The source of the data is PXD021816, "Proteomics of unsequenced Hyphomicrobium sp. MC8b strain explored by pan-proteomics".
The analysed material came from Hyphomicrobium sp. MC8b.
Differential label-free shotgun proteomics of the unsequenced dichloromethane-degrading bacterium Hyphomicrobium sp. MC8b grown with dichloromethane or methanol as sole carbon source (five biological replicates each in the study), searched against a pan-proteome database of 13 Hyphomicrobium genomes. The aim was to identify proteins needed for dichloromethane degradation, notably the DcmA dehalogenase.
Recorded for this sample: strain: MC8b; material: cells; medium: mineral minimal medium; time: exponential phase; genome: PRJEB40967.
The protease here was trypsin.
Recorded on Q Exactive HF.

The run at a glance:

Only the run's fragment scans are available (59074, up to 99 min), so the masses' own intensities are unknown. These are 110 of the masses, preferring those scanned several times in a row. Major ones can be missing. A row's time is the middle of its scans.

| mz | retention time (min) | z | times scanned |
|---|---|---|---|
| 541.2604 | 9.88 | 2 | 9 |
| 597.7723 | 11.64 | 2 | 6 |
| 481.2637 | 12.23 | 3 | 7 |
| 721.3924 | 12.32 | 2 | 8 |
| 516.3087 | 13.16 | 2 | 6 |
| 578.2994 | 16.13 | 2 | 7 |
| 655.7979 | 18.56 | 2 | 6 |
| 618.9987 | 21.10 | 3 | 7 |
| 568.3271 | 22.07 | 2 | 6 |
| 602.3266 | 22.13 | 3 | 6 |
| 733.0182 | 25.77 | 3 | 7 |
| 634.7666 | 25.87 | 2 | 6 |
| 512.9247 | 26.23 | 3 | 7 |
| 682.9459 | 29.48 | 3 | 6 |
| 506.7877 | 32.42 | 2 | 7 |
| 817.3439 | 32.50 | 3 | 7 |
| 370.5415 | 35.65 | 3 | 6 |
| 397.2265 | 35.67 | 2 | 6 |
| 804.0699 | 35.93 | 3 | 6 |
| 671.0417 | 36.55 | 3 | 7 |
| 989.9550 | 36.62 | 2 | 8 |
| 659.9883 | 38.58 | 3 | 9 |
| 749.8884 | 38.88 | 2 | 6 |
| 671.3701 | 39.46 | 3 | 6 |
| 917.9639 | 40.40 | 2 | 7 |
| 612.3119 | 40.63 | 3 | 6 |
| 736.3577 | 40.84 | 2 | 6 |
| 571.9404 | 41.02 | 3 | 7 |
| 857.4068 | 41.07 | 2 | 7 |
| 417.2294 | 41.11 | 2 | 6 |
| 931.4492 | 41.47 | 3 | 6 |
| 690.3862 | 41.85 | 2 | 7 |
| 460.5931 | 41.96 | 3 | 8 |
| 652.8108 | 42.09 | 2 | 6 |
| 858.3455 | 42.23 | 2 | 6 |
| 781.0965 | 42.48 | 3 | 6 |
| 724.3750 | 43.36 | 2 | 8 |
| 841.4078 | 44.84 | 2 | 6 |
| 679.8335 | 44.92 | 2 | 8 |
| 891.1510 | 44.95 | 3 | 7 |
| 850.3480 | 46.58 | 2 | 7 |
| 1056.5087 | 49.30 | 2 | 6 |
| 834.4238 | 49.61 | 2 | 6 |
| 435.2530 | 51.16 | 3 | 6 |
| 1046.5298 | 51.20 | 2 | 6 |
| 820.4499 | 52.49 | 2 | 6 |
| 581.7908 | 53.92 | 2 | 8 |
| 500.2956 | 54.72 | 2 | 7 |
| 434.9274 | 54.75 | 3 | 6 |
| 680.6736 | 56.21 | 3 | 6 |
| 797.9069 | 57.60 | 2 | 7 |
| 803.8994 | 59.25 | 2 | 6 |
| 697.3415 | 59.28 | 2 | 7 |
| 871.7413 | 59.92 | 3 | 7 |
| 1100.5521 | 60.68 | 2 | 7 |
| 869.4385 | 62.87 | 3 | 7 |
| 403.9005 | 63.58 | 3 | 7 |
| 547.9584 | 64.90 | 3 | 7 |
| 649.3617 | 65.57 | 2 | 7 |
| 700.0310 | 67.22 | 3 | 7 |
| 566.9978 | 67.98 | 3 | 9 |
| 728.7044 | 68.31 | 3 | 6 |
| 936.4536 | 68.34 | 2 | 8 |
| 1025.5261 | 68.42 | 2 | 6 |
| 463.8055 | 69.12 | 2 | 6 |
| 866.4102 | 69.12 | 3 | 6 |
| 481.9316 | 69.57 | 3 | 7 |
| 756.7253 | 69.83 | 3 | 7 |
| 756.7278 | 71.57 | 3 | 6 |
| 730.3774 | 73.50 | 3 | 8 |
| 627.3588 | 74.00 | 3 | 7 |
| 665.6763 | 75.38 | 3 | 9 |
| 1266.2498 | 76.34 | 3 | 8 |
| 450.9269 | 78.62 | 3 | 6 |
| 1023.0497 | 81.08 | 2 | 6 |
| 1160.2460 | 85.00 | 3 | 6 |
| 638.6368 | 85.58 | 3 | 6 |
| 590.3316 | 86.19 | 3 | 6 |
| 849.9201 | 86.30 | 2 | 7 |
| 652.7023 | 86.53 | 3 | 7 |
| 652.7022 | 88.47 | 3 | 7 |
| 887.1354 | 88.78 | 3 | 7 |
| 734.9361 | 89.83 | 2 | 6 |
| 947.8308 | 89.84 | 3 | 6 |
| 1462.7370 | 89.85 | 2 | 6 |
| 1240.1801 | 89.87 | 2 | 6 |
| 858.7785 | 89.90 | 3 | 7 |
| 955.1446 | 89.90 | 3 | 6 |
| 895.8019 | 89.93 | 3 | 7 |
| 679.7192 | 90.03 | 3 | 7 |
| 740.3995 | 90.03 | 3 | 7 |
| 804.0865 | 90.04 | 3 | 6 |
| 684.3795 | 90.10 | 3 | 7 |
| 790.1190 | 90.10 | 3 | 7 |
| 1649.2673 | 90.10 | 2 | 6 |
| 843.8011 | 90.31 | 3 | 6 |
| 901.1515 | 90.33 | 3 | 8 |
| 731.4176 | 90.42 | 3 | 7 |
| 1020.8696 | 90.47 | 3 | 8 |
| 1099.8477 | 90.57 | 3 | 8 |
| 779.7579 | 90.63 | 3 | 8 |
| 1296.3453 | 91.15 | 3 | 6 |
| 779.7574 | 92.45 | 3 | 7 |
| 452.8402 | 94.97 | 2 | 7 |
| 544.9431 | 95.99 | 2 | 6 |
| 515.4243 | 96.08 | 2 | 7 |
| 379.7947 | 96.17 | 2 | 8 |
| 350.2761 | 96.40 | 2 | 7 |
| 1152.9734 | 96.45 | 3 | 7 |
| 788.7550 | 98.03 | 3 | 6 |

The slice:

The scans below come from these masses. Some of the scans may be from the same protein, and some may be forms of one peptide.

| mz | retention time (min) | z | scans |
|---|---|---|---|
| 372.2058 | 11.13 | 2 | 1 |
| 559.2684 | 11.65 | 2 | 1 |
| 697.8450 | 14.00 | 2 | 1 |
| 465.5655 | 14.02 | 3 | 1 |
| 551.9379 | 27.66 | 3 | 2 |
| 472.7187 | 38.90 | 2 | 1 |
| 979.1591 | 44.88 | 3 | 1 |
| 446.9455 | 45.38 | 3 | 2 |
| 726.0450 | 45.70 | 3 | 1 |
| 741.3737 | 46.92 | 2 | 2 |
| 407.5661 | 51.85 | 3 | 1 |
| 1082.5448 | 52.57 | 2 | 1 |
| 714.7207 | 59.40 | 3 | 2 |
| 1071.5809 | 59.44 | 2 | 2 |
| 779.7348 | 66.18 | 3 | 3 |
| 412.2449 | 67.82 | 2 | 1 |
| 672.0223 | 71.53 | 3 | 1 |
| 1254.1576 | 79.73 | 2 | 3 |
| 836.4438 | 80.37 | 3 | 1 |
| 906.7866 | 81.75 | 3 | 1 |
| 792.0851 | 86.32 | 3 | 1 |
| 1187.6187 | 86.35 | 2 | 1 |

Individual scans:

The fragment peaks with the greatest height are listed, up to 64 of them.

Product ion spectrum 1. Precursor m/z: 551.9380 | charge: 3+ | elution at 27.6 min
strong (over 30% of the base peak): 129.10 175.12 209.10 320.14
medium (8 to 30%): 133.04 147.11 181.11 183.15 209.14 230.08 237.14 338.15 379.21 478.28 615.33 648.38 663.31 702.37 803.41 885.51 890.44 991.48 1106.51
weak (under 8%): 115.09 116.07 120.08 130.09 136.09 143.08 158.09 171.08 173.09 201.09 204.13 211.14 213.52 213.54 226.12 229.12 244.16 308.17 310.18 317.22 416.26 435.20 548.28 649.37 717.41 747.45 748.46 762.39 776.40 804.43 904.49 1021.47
Best candidate: HAEPIDTSTSHVGFR
Probability correct: 99%
Annotated peaks: {"b2": 209.10, "y1": 175.12, "b3-H2O": 320.14, "y3": 379.21, "a2": 181.11, "y4": 478.28, "int(PI-CO)": 183.15, "y7": 803.41, "y8": 890.44, "y6": 702.37, "b3": 338.15, "int(HV)": 237.14, "y10": 1106.51, "b6": 663.31, "y9": 991.48, "int(HV-CO)": 209.14, "y5": 615.33, "F immonium": 120.08, "int(ID)": 229.12, "y5^2": 308.17, "y1-NH3": 158.09, "b5": 548.28, "b4": 435.20, "int(PI)": 211.14, "int(AE-CO)": 173.09, "b10-H2O": 1021.47, "int(AE)": 201.09}

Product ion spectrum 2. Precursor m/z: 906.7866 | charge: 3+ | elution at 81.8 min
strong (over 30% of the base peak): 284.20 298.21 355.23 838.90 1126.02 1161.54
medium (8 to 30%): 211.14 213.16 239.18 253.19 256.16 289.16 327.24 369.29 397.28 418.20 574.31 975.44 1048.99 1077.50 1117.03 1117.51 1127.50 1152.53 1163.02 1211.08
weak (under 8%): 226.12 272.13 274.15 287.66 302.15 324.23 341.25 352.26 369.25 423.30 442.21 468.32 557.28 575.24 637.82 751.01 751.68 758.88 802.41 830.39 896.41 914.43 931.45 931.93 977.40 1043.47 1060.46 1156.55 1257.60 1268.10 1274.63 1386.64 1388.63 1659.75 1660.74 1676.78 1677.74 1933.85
Best candidate: IALVAPGFSADC(+57.02)LETLEELDRENR
Probability correct: 99%
Protein: Ferrochelatase (hemH, N0BG33, Hyphomicrobium denitrificans)
Annotated peaks: {"y19^2": 1126.02, "b3": 298.21, "int(ALV)": 284.20, "y13^2": 838.90, "y20^2": 1161.54, "int(ALVA)": 355.23, "y4": 574.31, "y19-NH3^2": 1117.51, "y18^2": 1077.50, "y2": 289.16, "y16^2": 975.44, "y21^2": 1211.08, "y19-H2O^2": 1117.03, "y3": 418.20, "y17^2": 1048.99, "int(LV)": 213.16, "b4": 397.28, "y20-H2O^2": 1152.53, "y10-NH3": 1257.60, "y14^2": 896.41, "y13-NH3^2": 830.39, "y4-NH3": 557.28, "y8-NH3": 1043.47, "y15^2": 931.93, "y11-NH3": 1386.64, "y10^2": 637.82, "int(PGF)": 302.15, "b5": 468.32, "y7-NH3": 914.43, "y13-NH3": 1659.75, "y10": 1274.63, "int(APG)": 226.12, "y2-NH3": 272.13, "y6": 802.41, "y7": 931.45, "y4^2": 287.66, "y12^2": 758.88, "y13": 1676.78, "y9-NH3": 1156.55}

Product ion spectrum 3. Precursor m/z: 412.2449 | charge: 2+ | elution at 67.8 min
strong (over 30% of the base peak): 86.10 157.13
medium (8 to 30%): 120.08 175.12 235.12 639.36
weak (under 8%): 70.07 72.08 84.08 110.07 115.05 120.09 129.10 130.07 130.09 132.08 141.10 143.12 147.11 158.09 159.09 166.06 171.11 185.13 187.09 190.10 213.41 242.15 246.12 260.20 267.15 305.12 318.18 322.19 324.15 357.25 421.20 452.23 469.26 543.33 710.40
Best candidate: LAGLFFR
Probability correct: 99%
Annotated peaks: {"L/I immonium": 86.10, "a2": 157.13, "F immonium": 120.08, "y5": 639.36, "y1": 175.12, "b2": 185.13, "y6": 710.40, "b3": 242.15, "y3": 469.26, "int(GLF)": 318.18, "int(GL-CO)": 143.12, "int(GL)": 171.11, "y3-NH3": 452.23, "y2": 322.19, "y1-NH3": 158.09}

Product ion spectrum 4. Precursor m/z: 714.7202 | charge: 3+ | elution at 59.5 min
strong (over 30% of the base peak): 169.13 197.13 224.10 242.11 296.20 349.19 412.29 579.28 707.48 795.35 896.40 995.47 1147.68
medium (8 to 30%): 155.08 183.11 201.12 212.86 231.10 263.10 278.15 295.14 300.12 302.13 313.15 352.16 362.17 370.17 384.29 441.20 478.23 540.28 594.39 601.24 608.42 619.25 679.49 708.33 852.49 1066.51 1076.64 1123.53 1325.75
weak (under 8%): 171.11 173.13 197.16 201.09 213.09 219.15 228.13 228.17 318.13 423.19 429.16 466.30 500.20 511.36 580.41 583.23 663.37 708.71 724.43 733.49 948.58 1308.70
Best candidate: KLGIPVVPGSAGAVTSETEAMK
Probability correct: 99%
Protein: Biotin carboxylase (SAMN04488557_2432, A0A1I7NJH5, Hyphomicrobium facile)
Annotated peaks: {"b7": 707.48, "y8": 896.40, "int(PV)": 197.13, "b6-NH3^2": 296.20, "y7": 795.35, "b4": 412.29, "int(PGS)": 242.11, "y9": 995.47, "int(PV-CO)": 169.13, "b13": 1147.68, "y5": 579.28, "y3": 349.19, "int(PGS-H2O)": 224.10, "y11": 1123.53, "a7": 679.49, "b6": 608.42, "int(PG)": 155.08, "a4": 384.29, "int(PGSAG)": 370.17, "y2": 278.15, "int(TEA)": 302.13, "y4": 478.23, "int(TSE-H2O)": 300.12, "y10": 1066.51, "b12": 1076.64, "int(PGSA)": 313.15, "y6": 708.33, "int(VT)": 201.12, "int(ET)": 231.10, "int(VT-H2O)": 183.11, "int(VT-CO)": 173.13, "int(EA)": 201.09, "int(ET-H2O)": 213.09, "int(GAV)": 228.13, "parent-H2O^3": 708.71, "b10": 948.58, "int(LG)": 171.11, "int(TSE)": 318.13}

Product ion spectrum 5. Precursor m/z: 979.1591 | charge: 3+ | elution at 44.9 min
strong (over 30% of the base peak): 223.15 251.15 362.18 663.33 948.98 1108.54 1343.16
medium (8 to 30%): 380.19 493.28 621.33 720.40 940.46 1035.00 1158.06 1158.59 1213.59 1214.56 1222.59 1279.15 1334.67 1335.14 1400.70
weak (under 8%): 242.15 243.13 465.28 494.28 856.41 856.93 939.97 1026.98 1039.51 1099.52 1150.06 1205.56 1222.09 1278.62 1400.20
Best candidate: HIEIQVFGDGKGNAVHLGERDC(+57.02)SLQR
Probability correct: 90%
Protein: a variant or close relative of Biotin carboxylase (SAMN04488557_2432, A0A1I7NJH5, Hyphomicrobium facile)
Annotated peaks: {"y17^2": 948.98, "a2": 223.15, "b2": 251.15, "b3-H2O": 362.18, "y24^2": 1343.16, "y20^2": 1108.54, "y5": 663.33, "y22-NH3^2": 1213.59, "b4": 493.28, "y24-NH3^2": 1334.67, "y19^2": 1035.00, "b3": 380.19, "y22^2 M+1": 1222.59, "y17-NH3^2": 940.46, "y21^2": 1158.06, "b5": 621.33, "b6": 720.40, "y22^2": 1222.09, "y23^2": 1278.62, "a4": 465.28, "y20-H2O^2": 1099.52, "y17-H2O^2": 939.97, "y15^2": 856.41, "b9": 1039.51, "int(IE)": 243.13, "int(IQ)": 242.15}

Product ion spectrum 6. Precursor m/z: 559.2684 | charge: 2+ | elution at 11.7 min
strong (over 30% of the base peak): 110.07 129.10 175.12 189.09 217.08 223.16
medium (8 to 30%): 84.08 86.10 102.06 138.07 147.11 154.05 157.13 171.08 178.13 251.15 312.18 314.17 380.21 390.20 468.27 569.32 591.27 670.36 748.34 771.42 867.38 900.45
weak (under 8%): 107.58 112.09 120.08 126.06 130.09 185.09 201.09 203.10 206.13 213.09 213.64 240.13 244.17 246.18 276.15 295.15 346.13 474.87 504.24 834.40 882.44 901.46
Best candidate: HIFESNGGEK
Probability correct: 99%
Protein: Ferrochelatase (hemH, N0BG33, Hyphomicrobium denitrificans)
Annotated peaks: {"H immonium": 110.07, "a2": 223.16, "int(ES-CO)": 189.09, "int(ES)": 217.08, "y1-H2O": 129.10, "b2": 251.15, "y8": 867.38, "L/I immonium": 86.10, "y4": 390.20, "y1": 147.11, "K-NH3 immonium": 84.08, "E immonium": 102.06, "b3-H2O": 380.21, "y6": 591.27, "y1-NH3": 130.09, "F immonium": 120.08, "y5": 504.24, "y2": 276.15}

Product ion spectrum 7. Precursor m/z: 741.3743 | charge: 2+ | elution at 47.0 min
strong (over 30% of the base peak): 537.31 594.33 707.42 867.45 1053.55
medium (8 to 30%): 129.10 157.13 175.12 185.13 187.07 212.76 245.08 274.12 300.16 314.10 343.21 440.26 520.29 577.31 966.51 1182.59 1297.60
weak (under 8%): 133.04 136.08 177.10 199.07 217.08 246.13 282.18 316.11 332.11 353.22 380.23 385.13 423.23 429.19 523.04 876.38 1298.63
Best candidate: LADESVC(+57.02)IGPPPAR
Probability correct: 99%
Protein: a variant or close relative of Biotin carboxylase (SAMN04488557_2432, A0A1I7NJH5, Hyphomicrobium facile)
Annotated peaks: {"y6": 594.33, "y8": 867.45, "y5": 537.31, "y10": 1053.55, "y7": 707.42, "y9": 966.51, "a2": 157.13, "b3": 300.16, "y12": 1297.60, "y1": 175.12, "int(DES-H2O)": 314.10, "b2": 185.13, "int(DE)": 245.08, "y11": 1182.59, "y4": 440.26, "y6-NH3": 577.31, "y3": 343.21, "int(C(+57.02)I)": 274.12, "y5-NH3": 520.29, "int(AD)": 187.07, "int(DES)": 332.11, "int(ES)": 217.08, "int(C(+57.02)I-CO)": 246.13, "int(ADE)": 316.11, "int(ES-H2O)": 199.07, "b4": 429.19, "y4-NH3": 423.23, "C(cam) immonium": 133.04}

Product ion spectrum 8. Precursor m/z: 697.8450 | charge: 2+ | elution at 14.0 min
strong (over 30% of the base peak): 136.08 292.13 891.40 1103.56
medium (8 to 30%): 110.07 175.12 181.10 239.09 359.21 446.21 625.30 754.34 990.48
Best candidate: YQIVHEHEPSR
Probability correct: 99%
Protein: Tautomerase enzyme (SAMN04488557_1896, A0A1I7NF42, Hyphomicrobium facile)
Annotated peaks: {"b2": 292.13, "Y immonium": 136.08, "y7": 891.40, "y9": 1103.56, "y7^2": 446.21, "y5": 625.30, "H immonium": 110.07, "y1": 175.12, "y3": 359.21, "y8": 990.48, "y6": 754.34}

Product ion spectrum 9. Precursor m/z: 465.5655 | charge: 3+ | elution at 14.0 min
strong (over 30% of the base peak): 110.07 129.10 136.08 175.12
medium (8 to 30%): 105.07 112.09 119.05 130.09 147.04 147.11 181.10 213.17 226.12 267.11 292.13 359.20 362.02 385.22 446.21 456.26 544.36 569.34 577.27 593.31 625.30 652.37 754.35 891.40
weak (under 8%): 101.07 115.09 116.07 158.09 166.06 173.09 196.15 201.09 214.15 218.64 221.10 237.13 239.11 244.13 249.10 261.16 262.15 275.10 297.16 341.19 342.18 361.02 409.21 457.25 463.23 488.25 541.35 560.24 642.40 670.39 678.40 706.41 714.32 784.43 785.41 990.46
The same neutral mass as scan 8, in a different charge state and at about the same time. Recurring here: that scan's b2, y1, y3, y5, y6, y7 and y7^2.
Best candidate: YQIVHEHEPSR
Probability correct: 99%
Protein: Tautomerase enzyme (SAMN04488557_1896, A0A1I7NF42, Hyphomicrobium facile)
Annotated peaks: {"Y immonium": 136.08, "H immonium": 110.07, "y1": 175.12, "y3": 359.20, "y5": 625.30, "y6": 754.35, "int(HE)": 267.11, "R-NH3 immonium": 112.09, "y7^2": 446.21, "y7": 891.40, "b2": 292.13, "y1-NH3": 158.09, "y2": 262.15, "int(VH)": 237.13, "int(HE-CO)": 239.11, "Q immonium": 101.07, "y3-NH3": 342.18, "b2-NH3": 275.10, "y4": 488.25, "int(HE-H2O)": 249.10, "y3-H2O": 341.19}

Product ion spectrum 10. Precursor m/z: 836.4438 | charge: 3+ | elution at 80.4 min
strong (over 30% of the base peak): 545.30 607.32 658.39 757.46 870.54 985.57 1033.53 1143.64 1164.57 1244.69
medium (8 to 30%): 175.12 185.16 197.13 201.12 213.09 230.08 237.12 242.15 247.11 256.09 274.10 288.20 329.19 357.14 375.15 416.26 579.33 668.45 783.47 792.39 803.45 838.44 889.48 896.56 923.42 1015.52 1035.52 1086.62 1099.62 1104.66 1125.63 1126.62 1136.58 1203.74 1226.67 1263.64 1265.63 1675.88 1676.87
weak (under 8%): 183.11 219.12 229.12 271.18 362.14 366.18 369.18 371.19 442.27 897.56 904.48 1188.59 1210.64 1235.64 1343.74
Best candidate: LQVEHPVTEMVTGTDLVLEQIR
Probability correct: 99%
Protein: Biotin carboxylase (SAMN04488557_2432, A0A1I7NJH5, Hyphomicrobium facile)
Annotated peaks: {"y5": 658.39, "y6": 757.46, "b9": 1033.53, "b10": 1164.57, "y11": 1244.69, "y7": 870.54, "y10": 1143.64, "y4": 545.30, "y8": 985.57, "b5": 607.32, "y1": 175.12, "b11": 1263.64, "y3": 416.26, "b2": 242.15, "y9": 1086.62, "y11-H2O": 1226.67, "b7": 803.45, "int(TGTD)": 375.15, "b9-H2O": 1015.52, "y10-H2O": 1125.63, "int(VT)": 201.12, "a5": 579.33, "y2": 288.20, "int(GTD-H2O)": 256.09, "y10-NH3": 1126.62, "int(GTD)": 274.10, "int(PV)": 197.13, "a10": 1136.58, "int(TEM)": 362.14, "int(VT-H2O)": 183.11, "int(LEQ)": 371.19, "int(VE)": 229.12, "y2-NH3": 271.18, "int(VEH)": 366.18}
Apparently also in the isolation window: VM(+15.99)VGESLVGDGNEVAHIDLIIGPR, charge 3, m/z 836.10; its peaks: b2 247.11, y3 329.19, y4 442.27, y6 668.45, y7 783.47, y10 1104.66, y16 1675.88

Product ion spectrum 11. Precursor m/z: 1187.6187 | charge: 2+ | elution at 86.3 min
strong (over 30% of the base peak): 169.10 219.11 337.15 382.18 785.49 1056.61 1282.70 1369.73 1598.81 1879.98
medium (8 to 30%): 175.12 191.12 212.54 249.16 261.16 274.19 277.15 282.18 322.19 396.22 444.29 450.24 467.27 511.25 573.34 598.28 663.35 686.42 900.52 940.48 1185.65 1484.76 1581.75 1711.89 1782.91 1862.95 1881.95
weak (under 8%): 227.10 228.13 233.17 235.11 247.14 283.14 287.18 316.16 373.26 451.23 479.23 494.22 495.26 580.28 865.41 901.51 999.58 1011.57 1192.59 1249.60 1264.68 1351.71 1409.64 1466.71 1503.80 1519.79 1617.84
Best candidate: no reliable match

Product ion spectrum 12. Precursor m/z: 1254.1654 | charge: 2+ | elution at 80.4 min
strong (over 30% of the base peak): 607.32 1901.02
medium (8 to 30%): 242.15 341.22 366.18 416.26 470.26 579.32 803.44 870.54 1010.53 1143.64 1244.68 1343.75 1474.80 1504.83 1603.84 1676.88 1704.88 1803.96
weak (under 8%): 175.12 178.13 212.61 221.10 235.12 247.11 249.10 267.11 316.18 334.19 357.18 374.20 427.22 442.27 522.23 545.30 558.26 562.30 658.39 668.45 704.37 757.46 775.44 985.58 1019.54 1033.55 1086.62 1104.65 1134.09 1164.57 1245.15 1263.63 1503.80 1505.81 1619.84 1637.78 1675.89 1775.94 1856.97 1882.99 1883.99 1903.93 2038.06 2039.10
Same neutral mass as scan 10, at another charge and at about the same time. Shared peaks include that scan's y4, y5, y6, y7, y8, y9, y10 and y11.
Best candidate: LQVEHPVTEMVTGTDLVLEQIR
Probability correct: 99%
Protein: Biotin carboxylase (SAMN04488557_2432, A0A1I7NJH5, Hyphomicrobium facile)
Annotated peaks: {"y17": 1901.02, "b5": 607.32, "y7": 870.54, "b2": 242.15, "a5": 579.32, "y11": 1244.68, "y15": 1704.88, "y13": 1474.80, "y10": 1143.64, "y12": 1343.75, "y18-H2O^2": 1010.53, "y14": 1603.84, "int(VEH)": 366.18, "b4": 470.26, "b3": 341.22, "y16": 1803.96, "b7": 803.44, "y3": 416.26, "y1": 175.12, "int(EH)": 267.11, "int(HP)": 235.12, "y17-NH3": 1883.99, "int(HPV)": 334.19, "y5": 658.39, "y18": 2038.06, "b10": 1164.57, "b11": 1263.63, "y8": 985.58, "b15": 1637.78, "y6": 757.46, "y18^2": 1019.54, "int(EH-H2O)": 249.10, "y17-H2O": 1882.99, "parent-H2O^2": 1245.15, "int(QVE)": 357.18, "b6": 704.37, "a7": 775.44, "y9": 1086.62, "int(PVTEM)": 558.26, "int(PVTE)": 427.22, "y4": 545.30}

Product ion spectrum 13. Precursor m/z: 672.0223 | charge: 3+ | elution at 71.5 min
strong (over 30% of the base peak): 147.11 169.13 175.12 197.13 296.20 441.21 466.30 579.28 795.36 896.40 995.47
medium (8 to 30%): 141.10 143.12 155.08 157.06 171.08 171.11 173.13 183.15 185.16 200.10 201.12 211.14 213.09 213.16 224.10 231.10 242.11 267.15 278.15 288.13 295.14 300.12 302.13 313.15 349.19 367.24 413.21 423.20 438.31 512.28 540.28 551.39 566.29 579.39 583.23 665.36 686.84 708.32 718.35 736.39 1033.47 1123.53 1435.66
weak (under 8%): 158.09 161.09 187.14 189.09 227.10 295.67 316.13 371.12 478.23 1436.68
Compared with scan 4, the neutral mass is about 128.09 Da lighter. Shared peaks include that scan's y3, y4, y5, y6, y7, y8, y9 and y11. Shifted by that mass: that scan's b7 to 579.39 (b6 here).
Best candidate: LGIPVVPGSAGAVTSETEAMK
Probability correct: 99%
Protein: Biotin carboxylase (SAMN04488557_2432, A0A1I7NJH5, Hyphomicrobium facile)
Annotated peaks: {"y8": 896.40, "y7": 795.36, "int(PVV)": 296.20, "int(PGSAGA)": 441.21, "y9": 995.47, "y1": 147.11, "y5": 579.28, "y3": 349.19, "y2": 278.15, "y11": 1123.53, "int(TEA)": 302.13, "b6": 579.39, "y6": 708.32, "int(PGS)": 242.11, "a2": 143.12, "int(PGS-H2O)": 224.10, "b2": 171.11, "y15": 1435.66, "int(AGA)": 200.10, "int(GIPV)": 367.24, "y15^2": 718.35, "int(PGSA)": 313.15, "a6": 551.39, "y4": 478.23}

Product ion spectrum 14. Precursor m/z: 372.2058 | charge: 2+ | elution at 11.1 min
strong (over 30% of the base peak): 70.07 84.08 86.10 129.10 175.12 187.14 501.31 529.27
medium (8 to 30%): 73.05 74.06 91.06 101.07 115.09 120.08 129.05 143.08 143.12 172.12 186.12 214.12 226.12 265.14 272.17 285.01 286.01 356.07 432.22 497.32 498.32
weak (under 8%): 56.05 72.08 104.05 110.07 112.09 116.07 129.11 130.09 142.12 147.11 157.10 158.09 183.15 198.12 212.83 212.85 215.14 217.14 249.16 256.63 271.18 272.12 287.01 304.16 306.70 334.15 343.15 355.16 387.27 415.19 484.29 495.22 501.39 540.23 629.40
Best candidate: no peptide assigned

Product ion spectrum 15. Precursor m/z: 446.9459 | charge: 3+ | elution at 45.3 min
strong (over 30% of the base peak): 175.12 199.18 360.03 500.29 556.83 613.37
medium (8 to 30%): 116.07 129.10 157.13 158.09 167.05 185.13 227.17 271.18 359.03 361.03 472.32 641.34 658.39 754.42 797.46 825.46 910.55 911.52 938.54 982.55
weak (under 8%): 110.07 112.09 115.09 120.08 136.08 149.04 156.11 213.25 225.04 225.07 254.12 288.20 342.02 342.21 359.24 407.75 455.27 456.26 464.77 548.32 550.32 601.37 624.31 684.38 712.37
Best candidate: ILIANRGEIALR
Probability correct: 99%
Protein: Biotin carboxylase (SAMN04488557_2432, A0A1I7NJH5, Hyphomicrobium facile)
Annotated peaks: {"y10^2": 556.83, "a2": 199.18, "y1": 175.12, "y9^2": 500.29, "y11^2": 613.37, "y9-NH3": 982.55, "y6": 658.39, "b2": 227.17, "y1-NH3": 158.09, "y7-NH3": 797.46, "y4": 472.32, "int(IA-CO)": 157.13, "y2-NH3": 271.18, "int(IA)": 185.13, "R-NH3 immonium": 112.09, "y8^2": 464.77, "y10-NH3^2": 548.32, "y8-NH3^2": 456.26, "y3-NH3": 342.21, "y3": 359.24, "y7^2": 407.75, "y2": 288.20, "int(IANR)": 455.27, "y5": 601.37}

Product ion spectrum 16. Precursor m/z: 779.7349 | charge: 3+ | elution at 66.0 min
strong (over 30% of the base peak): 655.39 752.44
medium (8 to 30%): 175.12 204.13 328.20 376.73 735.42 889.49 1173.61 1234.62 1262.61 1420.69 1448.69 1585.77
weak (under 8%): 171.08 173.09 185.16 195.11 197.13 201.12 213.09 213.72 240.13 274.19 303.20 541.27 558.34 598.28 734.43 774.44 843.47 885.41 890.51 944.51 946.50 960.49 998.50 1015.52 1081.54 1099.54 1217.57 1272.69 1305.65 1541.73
Best candidate: DFRPSPGQITYWHPPGGLGVR
Probability correct: 99%
Protein: Biotin carboxylase (SAMN04488557_2432, A0A1I7NJH5, Hyphomicrobium facile)
Annotated peaks: {"y8": 752.44, "y7": 655.39, "y8^2": 376.73, "a12": 1420.69, "b12": 1448.69, "b11": 1262.61, "y9": 889.49, "a11": 1234.62, "y1": 175.12, "y7^2": 328.20, "y8-NH3": 735.42, "b13": 1585.77, "b8": 885.41, "y6": 558.34, "b10-H2O^2": 541.27, "b10": 1099.54, "b10-H2O": 1081.54, "b9": 998.50, "int(PP)": 195.11, "y2": 274.19}

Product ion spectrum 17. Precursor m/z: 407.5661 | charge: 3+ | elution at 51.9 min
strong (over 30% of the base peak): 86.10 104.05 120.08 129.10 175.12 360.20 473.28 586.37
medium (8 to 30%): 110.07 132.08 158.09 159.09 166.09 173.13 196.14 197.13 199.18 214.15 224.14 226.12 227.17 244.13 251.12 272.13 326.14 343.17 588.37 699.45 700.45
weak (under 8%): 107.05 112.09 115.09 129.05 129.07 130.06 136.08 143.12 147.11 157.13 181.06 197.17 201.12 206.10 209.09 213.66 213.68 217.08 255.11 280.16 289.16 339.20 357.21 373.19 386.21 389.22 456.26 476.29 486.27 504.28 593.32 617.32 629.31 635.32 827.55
Best candidate: MFDKILIANR
Probability correct: 99%
Protein: Biotin carboxylase (SAMN04488557_2432, A0A1I7NJH5, Hyphomicrobium facile)
Annotated peaks: {"L/I immonium": 86.10, "M immonium": 104.05, "F immonium": 120.08, "y5": 586.37, "y1": 175.12, "y3": 360.20, "y4": 473.28, "y6": 699.45, "int(IL-CO)": 199.18, "a2": 251.12, "int(DK)": 244.13, "y2-NH3": 272.13, "y1-NH3": 158.09, "y3-NH3": 343.17, "int(IL)": 227.17, "int(DKI)": 357.21, "int(FDKI)": 504.28, "y2": 289.16, "b5": 635.32, "R-NH3 immonium": 112.09, "y4-NH3": 456.26, "b5-H2O": 617.32, "y7": 827.55}

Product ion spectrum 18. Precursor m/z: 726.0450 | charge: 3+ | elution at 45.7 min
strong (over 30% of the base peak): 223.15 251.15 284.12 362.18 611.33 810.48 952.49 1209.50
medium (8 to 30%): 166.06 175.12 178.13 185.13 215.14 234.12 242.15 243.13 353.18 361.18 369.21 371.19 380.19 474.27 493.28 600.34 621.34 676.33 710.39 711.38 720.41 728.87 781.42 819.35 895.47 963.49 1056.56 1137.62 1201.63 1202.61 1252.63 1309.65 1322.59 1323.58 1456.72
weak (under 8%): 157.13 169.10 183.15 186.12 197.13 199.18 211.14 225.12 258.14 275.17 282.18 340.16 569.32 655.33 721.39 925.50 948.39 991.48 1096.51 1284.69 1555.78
Compared with scan 5, this peptide measures about 759.34 Da lighter. The peaks in common include scan 5's b2, b3, b4, b5 and b6. Shifted by that mass, divided by the ion's charge: scan 5's y17^2 to 569.32 (y11^2 here), y19^2 to 655.33 (y13^2 here), y20^2 to 728.87 (y14^2 here), y24^2 to 963.49 (y18^2 here).
Best candidate: HIEIQVFGDGKGNAVHLGER
Probability correct: 99%
Protein: a variant or close relative of Biotin carboxylase (SAMN04488557_2432, A0A1I7NJH5, Hyphomicrobium facile)
Annotated peaks: {"a2": 223.15, "b2": 251.15, "y9": 952.49, "y5": 611.33, "b3-H2O": 362.18, "y1": 175.12, "y14": 1456.72, "y13": 1309.65, "y11": 1137.62, "y6": 710.39, "y3": 361.18, "b5": 621.34, "b6": 720.41, "y4": 474.27, "b3": 380.19, "y18^2": 963.49, "y8": 895.47, "int(IE)": 243.13, "int(EIQ-H2O)": 353.18, "int(IE-CO)": 215.14, "int(IQ)": 242.15, "y7": 781.42, "b4": 493.28, "y12": 1252.63, "int(EIQ)": 371.19, "y14^2": 728.87, "y11^2": 569.32, "int(IE-H2O)": 225.12, "y15": 1555.78, "y13^2": 655.33, "int(GK)": 186.12}

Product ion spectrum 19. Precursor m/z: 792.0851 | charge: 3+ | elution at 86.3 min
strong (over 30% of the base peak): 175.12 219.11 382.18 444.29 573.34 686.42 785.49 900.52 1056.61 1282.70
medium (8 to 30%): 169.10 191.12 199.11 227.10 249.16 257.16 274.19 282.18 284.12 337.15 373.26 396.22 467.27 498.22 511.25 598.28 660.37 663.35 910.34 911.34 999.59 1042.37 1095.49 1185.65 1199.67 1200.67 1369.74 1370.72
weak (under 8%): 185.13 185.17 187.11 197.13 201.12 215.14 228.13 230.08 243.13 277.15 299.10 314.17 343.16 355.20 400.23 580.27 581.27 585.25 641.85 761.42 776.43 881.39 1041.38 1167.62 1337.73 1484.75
Best candidate: no confident match

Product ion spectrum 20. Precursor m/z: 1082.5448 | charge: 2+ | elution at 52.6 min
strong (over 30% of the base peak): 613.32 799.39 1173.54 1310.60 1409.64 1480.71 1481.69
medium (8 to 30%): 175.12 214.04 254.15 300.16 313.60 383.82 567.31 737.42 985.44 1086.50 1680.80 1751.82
Best candidate: ELGIATVAVHSTADADAMHVR
Probability correct: 99%
Protein: Biotin carboxylase (SAMN04488557_2432, A0A1I7NJH5, Hyphomicrobium facile)
Annotated peaks: {"y12": 1310.60, "y11": 1173.54, "y14": 1480.71, "y5": 613.32, "y7": 799.39, "y13": 1409.64, "y9": 985.44, "y10": 1086.50, "b3": 300.16, "y16": 1680.80, "y17": 1751.82, "b8-H2O": 737.42, "y1": 175.12, "b6-H2O": 567.31}

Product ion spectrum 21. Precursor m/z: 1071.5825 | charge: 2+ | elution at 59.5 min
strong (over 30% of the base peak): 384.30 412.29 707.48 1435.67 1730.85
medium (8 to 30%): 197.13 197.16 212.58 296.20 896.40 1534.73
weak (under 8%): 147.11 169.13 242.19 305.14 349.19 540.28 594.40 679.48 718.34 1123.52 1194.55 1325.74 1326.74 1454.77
The same neutral mass as scan 4, at another charge and at about the same time. Recurring here: scan 4's b4, b7, y3, y8 and y11.
Best candidate: KLGIPVVPGSAGAVTSETEAMK
Probability correct: 90%
Protein: Biotin carboxylase (SAMN04488557_2432, A0A1I7NJH5, Hyphomicrobium facile)
Annotated peaks: {"y15": 1435.67, "y18": 1730.85, "a4": 384.30, "b7": 707.48, "b4": 412.29, "int(PV)": 197.13, "int(PVV)": 296.20, "y16": 1534.73, "y8": 896.40, "int(PV-CO)": 169.13, "y11": 1123.52, "a7": 679.48, "y1": 147.11, "y15^2": 718.34, "y3": 349.19, "b2": 242.19, "y12": 1194.55}

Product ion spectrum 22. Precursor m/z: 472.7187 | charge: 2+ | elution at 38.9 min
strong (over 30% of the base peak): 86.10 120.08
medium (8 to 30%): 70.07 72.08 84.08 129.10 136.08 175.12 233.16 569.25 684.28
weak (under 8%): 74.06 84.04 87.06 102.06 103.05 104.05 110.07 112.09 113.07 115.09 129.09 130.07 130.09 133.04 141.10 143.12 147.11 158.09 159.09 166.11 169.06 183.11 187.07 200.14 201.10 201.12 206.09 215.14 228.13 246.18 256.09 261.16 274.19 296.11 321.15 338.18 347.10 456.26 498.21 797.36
Best candidate: FLDAC(+57.02)YR
Probability correct: 99%
Protein: Uncharacterized protein (SAMN04488557_1225, A0A1I7N3U8, Hyphomicrobium facile)
Annotated peaks: {"F immonium": 120.08, "L/I immonium": 86.10, "a2": 233.16, "y5": 684.28, "y1": 175.12, "y4": 569.25, "Y immonium": 136.08, "C(cam) immonium": 133.04, "y1-NH3": 158.09, "y2-NH3": 321.15, "int(DAC(+57.02))": 347.10, "y6": 797.36, "R-NH3 immonium": 112.09, "int(DA)": 187.07, "b2": 261.16, "y3": 498.21, "y2": 338.18}

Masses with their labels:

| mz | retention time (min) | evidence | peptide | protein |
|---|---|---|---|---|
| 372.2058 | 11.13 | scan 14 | unknown | - |
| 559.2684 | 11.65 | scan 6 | HIFESNGGEK | hemH |
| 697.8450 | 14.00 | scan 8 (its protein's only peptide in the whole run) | YQIVHEHEPSR | Tautomerase enzyme (A0A1I7NF42) (rests on one peptide) |
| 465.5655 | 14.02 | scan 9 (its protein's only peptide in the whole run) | YQIVHEHEPSR | Tautomerase enzyme (A0A1I7NF42) (rests on one peptide) |
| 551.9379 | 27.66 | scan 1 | HAEPIDTSTSHVGFR | - |
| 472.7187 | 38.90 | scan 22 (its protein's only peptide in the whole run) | FLDAC(+57.02)YR | Uncharacterized protein (A0A1I7N3U8) (rests on one peptide) |
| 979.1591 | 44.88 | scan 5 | HIEIQVFGDGKGNAVHLGERDC(+57.02)SLQR | a variant or close relative of Biotin carboxylase (A0A1I7NJH5) |
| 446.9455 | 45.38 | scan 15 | ILIANRGEIALR | Biotin carboxylase (A0A1I7NJH5) |
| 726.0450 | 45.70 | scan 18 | HIEIQVFGDGKGNAVHLGER | a variant or close relative of Biotin carboxylase (A0A1I7NJH5) |
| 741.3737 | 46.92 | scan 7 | LADESVC(+57.02)IGPPPAR | a variant or close relative of Biotin carboxylase (A0A1I7NJH5) |
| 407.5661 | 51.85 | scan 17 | MFDKILIANR | Biotin carboxylase (A0A1I7NJH5) |
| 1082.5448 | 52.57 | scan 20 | ELGIATVAVHSTADADAMHVR | Biotin carboxylase (A0A1I7NJH5) |
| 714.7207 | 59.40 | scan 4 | KLGIPVVPGSAGAVTSETEAMK | Biotin carboxylase (A0A1I7NJH5) |
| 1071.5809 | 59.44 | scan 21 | KLGIPVVPGSAGAVTSETEAMK | Biotin carboxylase (A0A1I7NJH5) |
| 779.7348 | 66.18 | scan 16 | DFRPSPGQITYWHPPGGLGVR | Biotin carboxylase (A0A1I7NJH5) |
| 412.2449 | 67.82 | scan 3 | LAGLFFR | - |
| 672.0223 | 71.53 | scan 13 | LGIPVVPGSAGAVTSETEAMK | Biotin carboxylase (A0A1I7NJH5) |
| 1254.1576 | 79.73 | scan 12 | LQVEHPVTEMVTGTDLVLEQIR | Biotin carboxylase (A0A1I7NJH5) |
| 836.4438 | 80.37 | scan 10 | LQVEHPVTEMVTGTDLVLEQIR | Biotin carboxylase (A0A1I7NJH5) |
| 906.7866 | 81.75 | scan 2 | IALVAPGFSADC(+57.02)LETLEELDRENR | hemH |
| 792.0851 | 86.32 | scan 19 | unknown | - |
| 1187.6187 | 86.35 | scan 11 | unknown | - |

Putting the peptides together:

- Scans 2 and 6: 2 peptides of Ferrochelatase (hemH, N0BG33, Hyphomicrobium denitrificans). These scans cover residues 286-319 of its 348 residues.
- Scans 4, 5, 7, 10, 12, 13, 15, 16, 17, 18, 20 and 21: 10 peptides of Biotin carboxylase (SAMN04488557_2432, A0A1I7NJH5, Hyphomicrobium facile) or of its close relatives.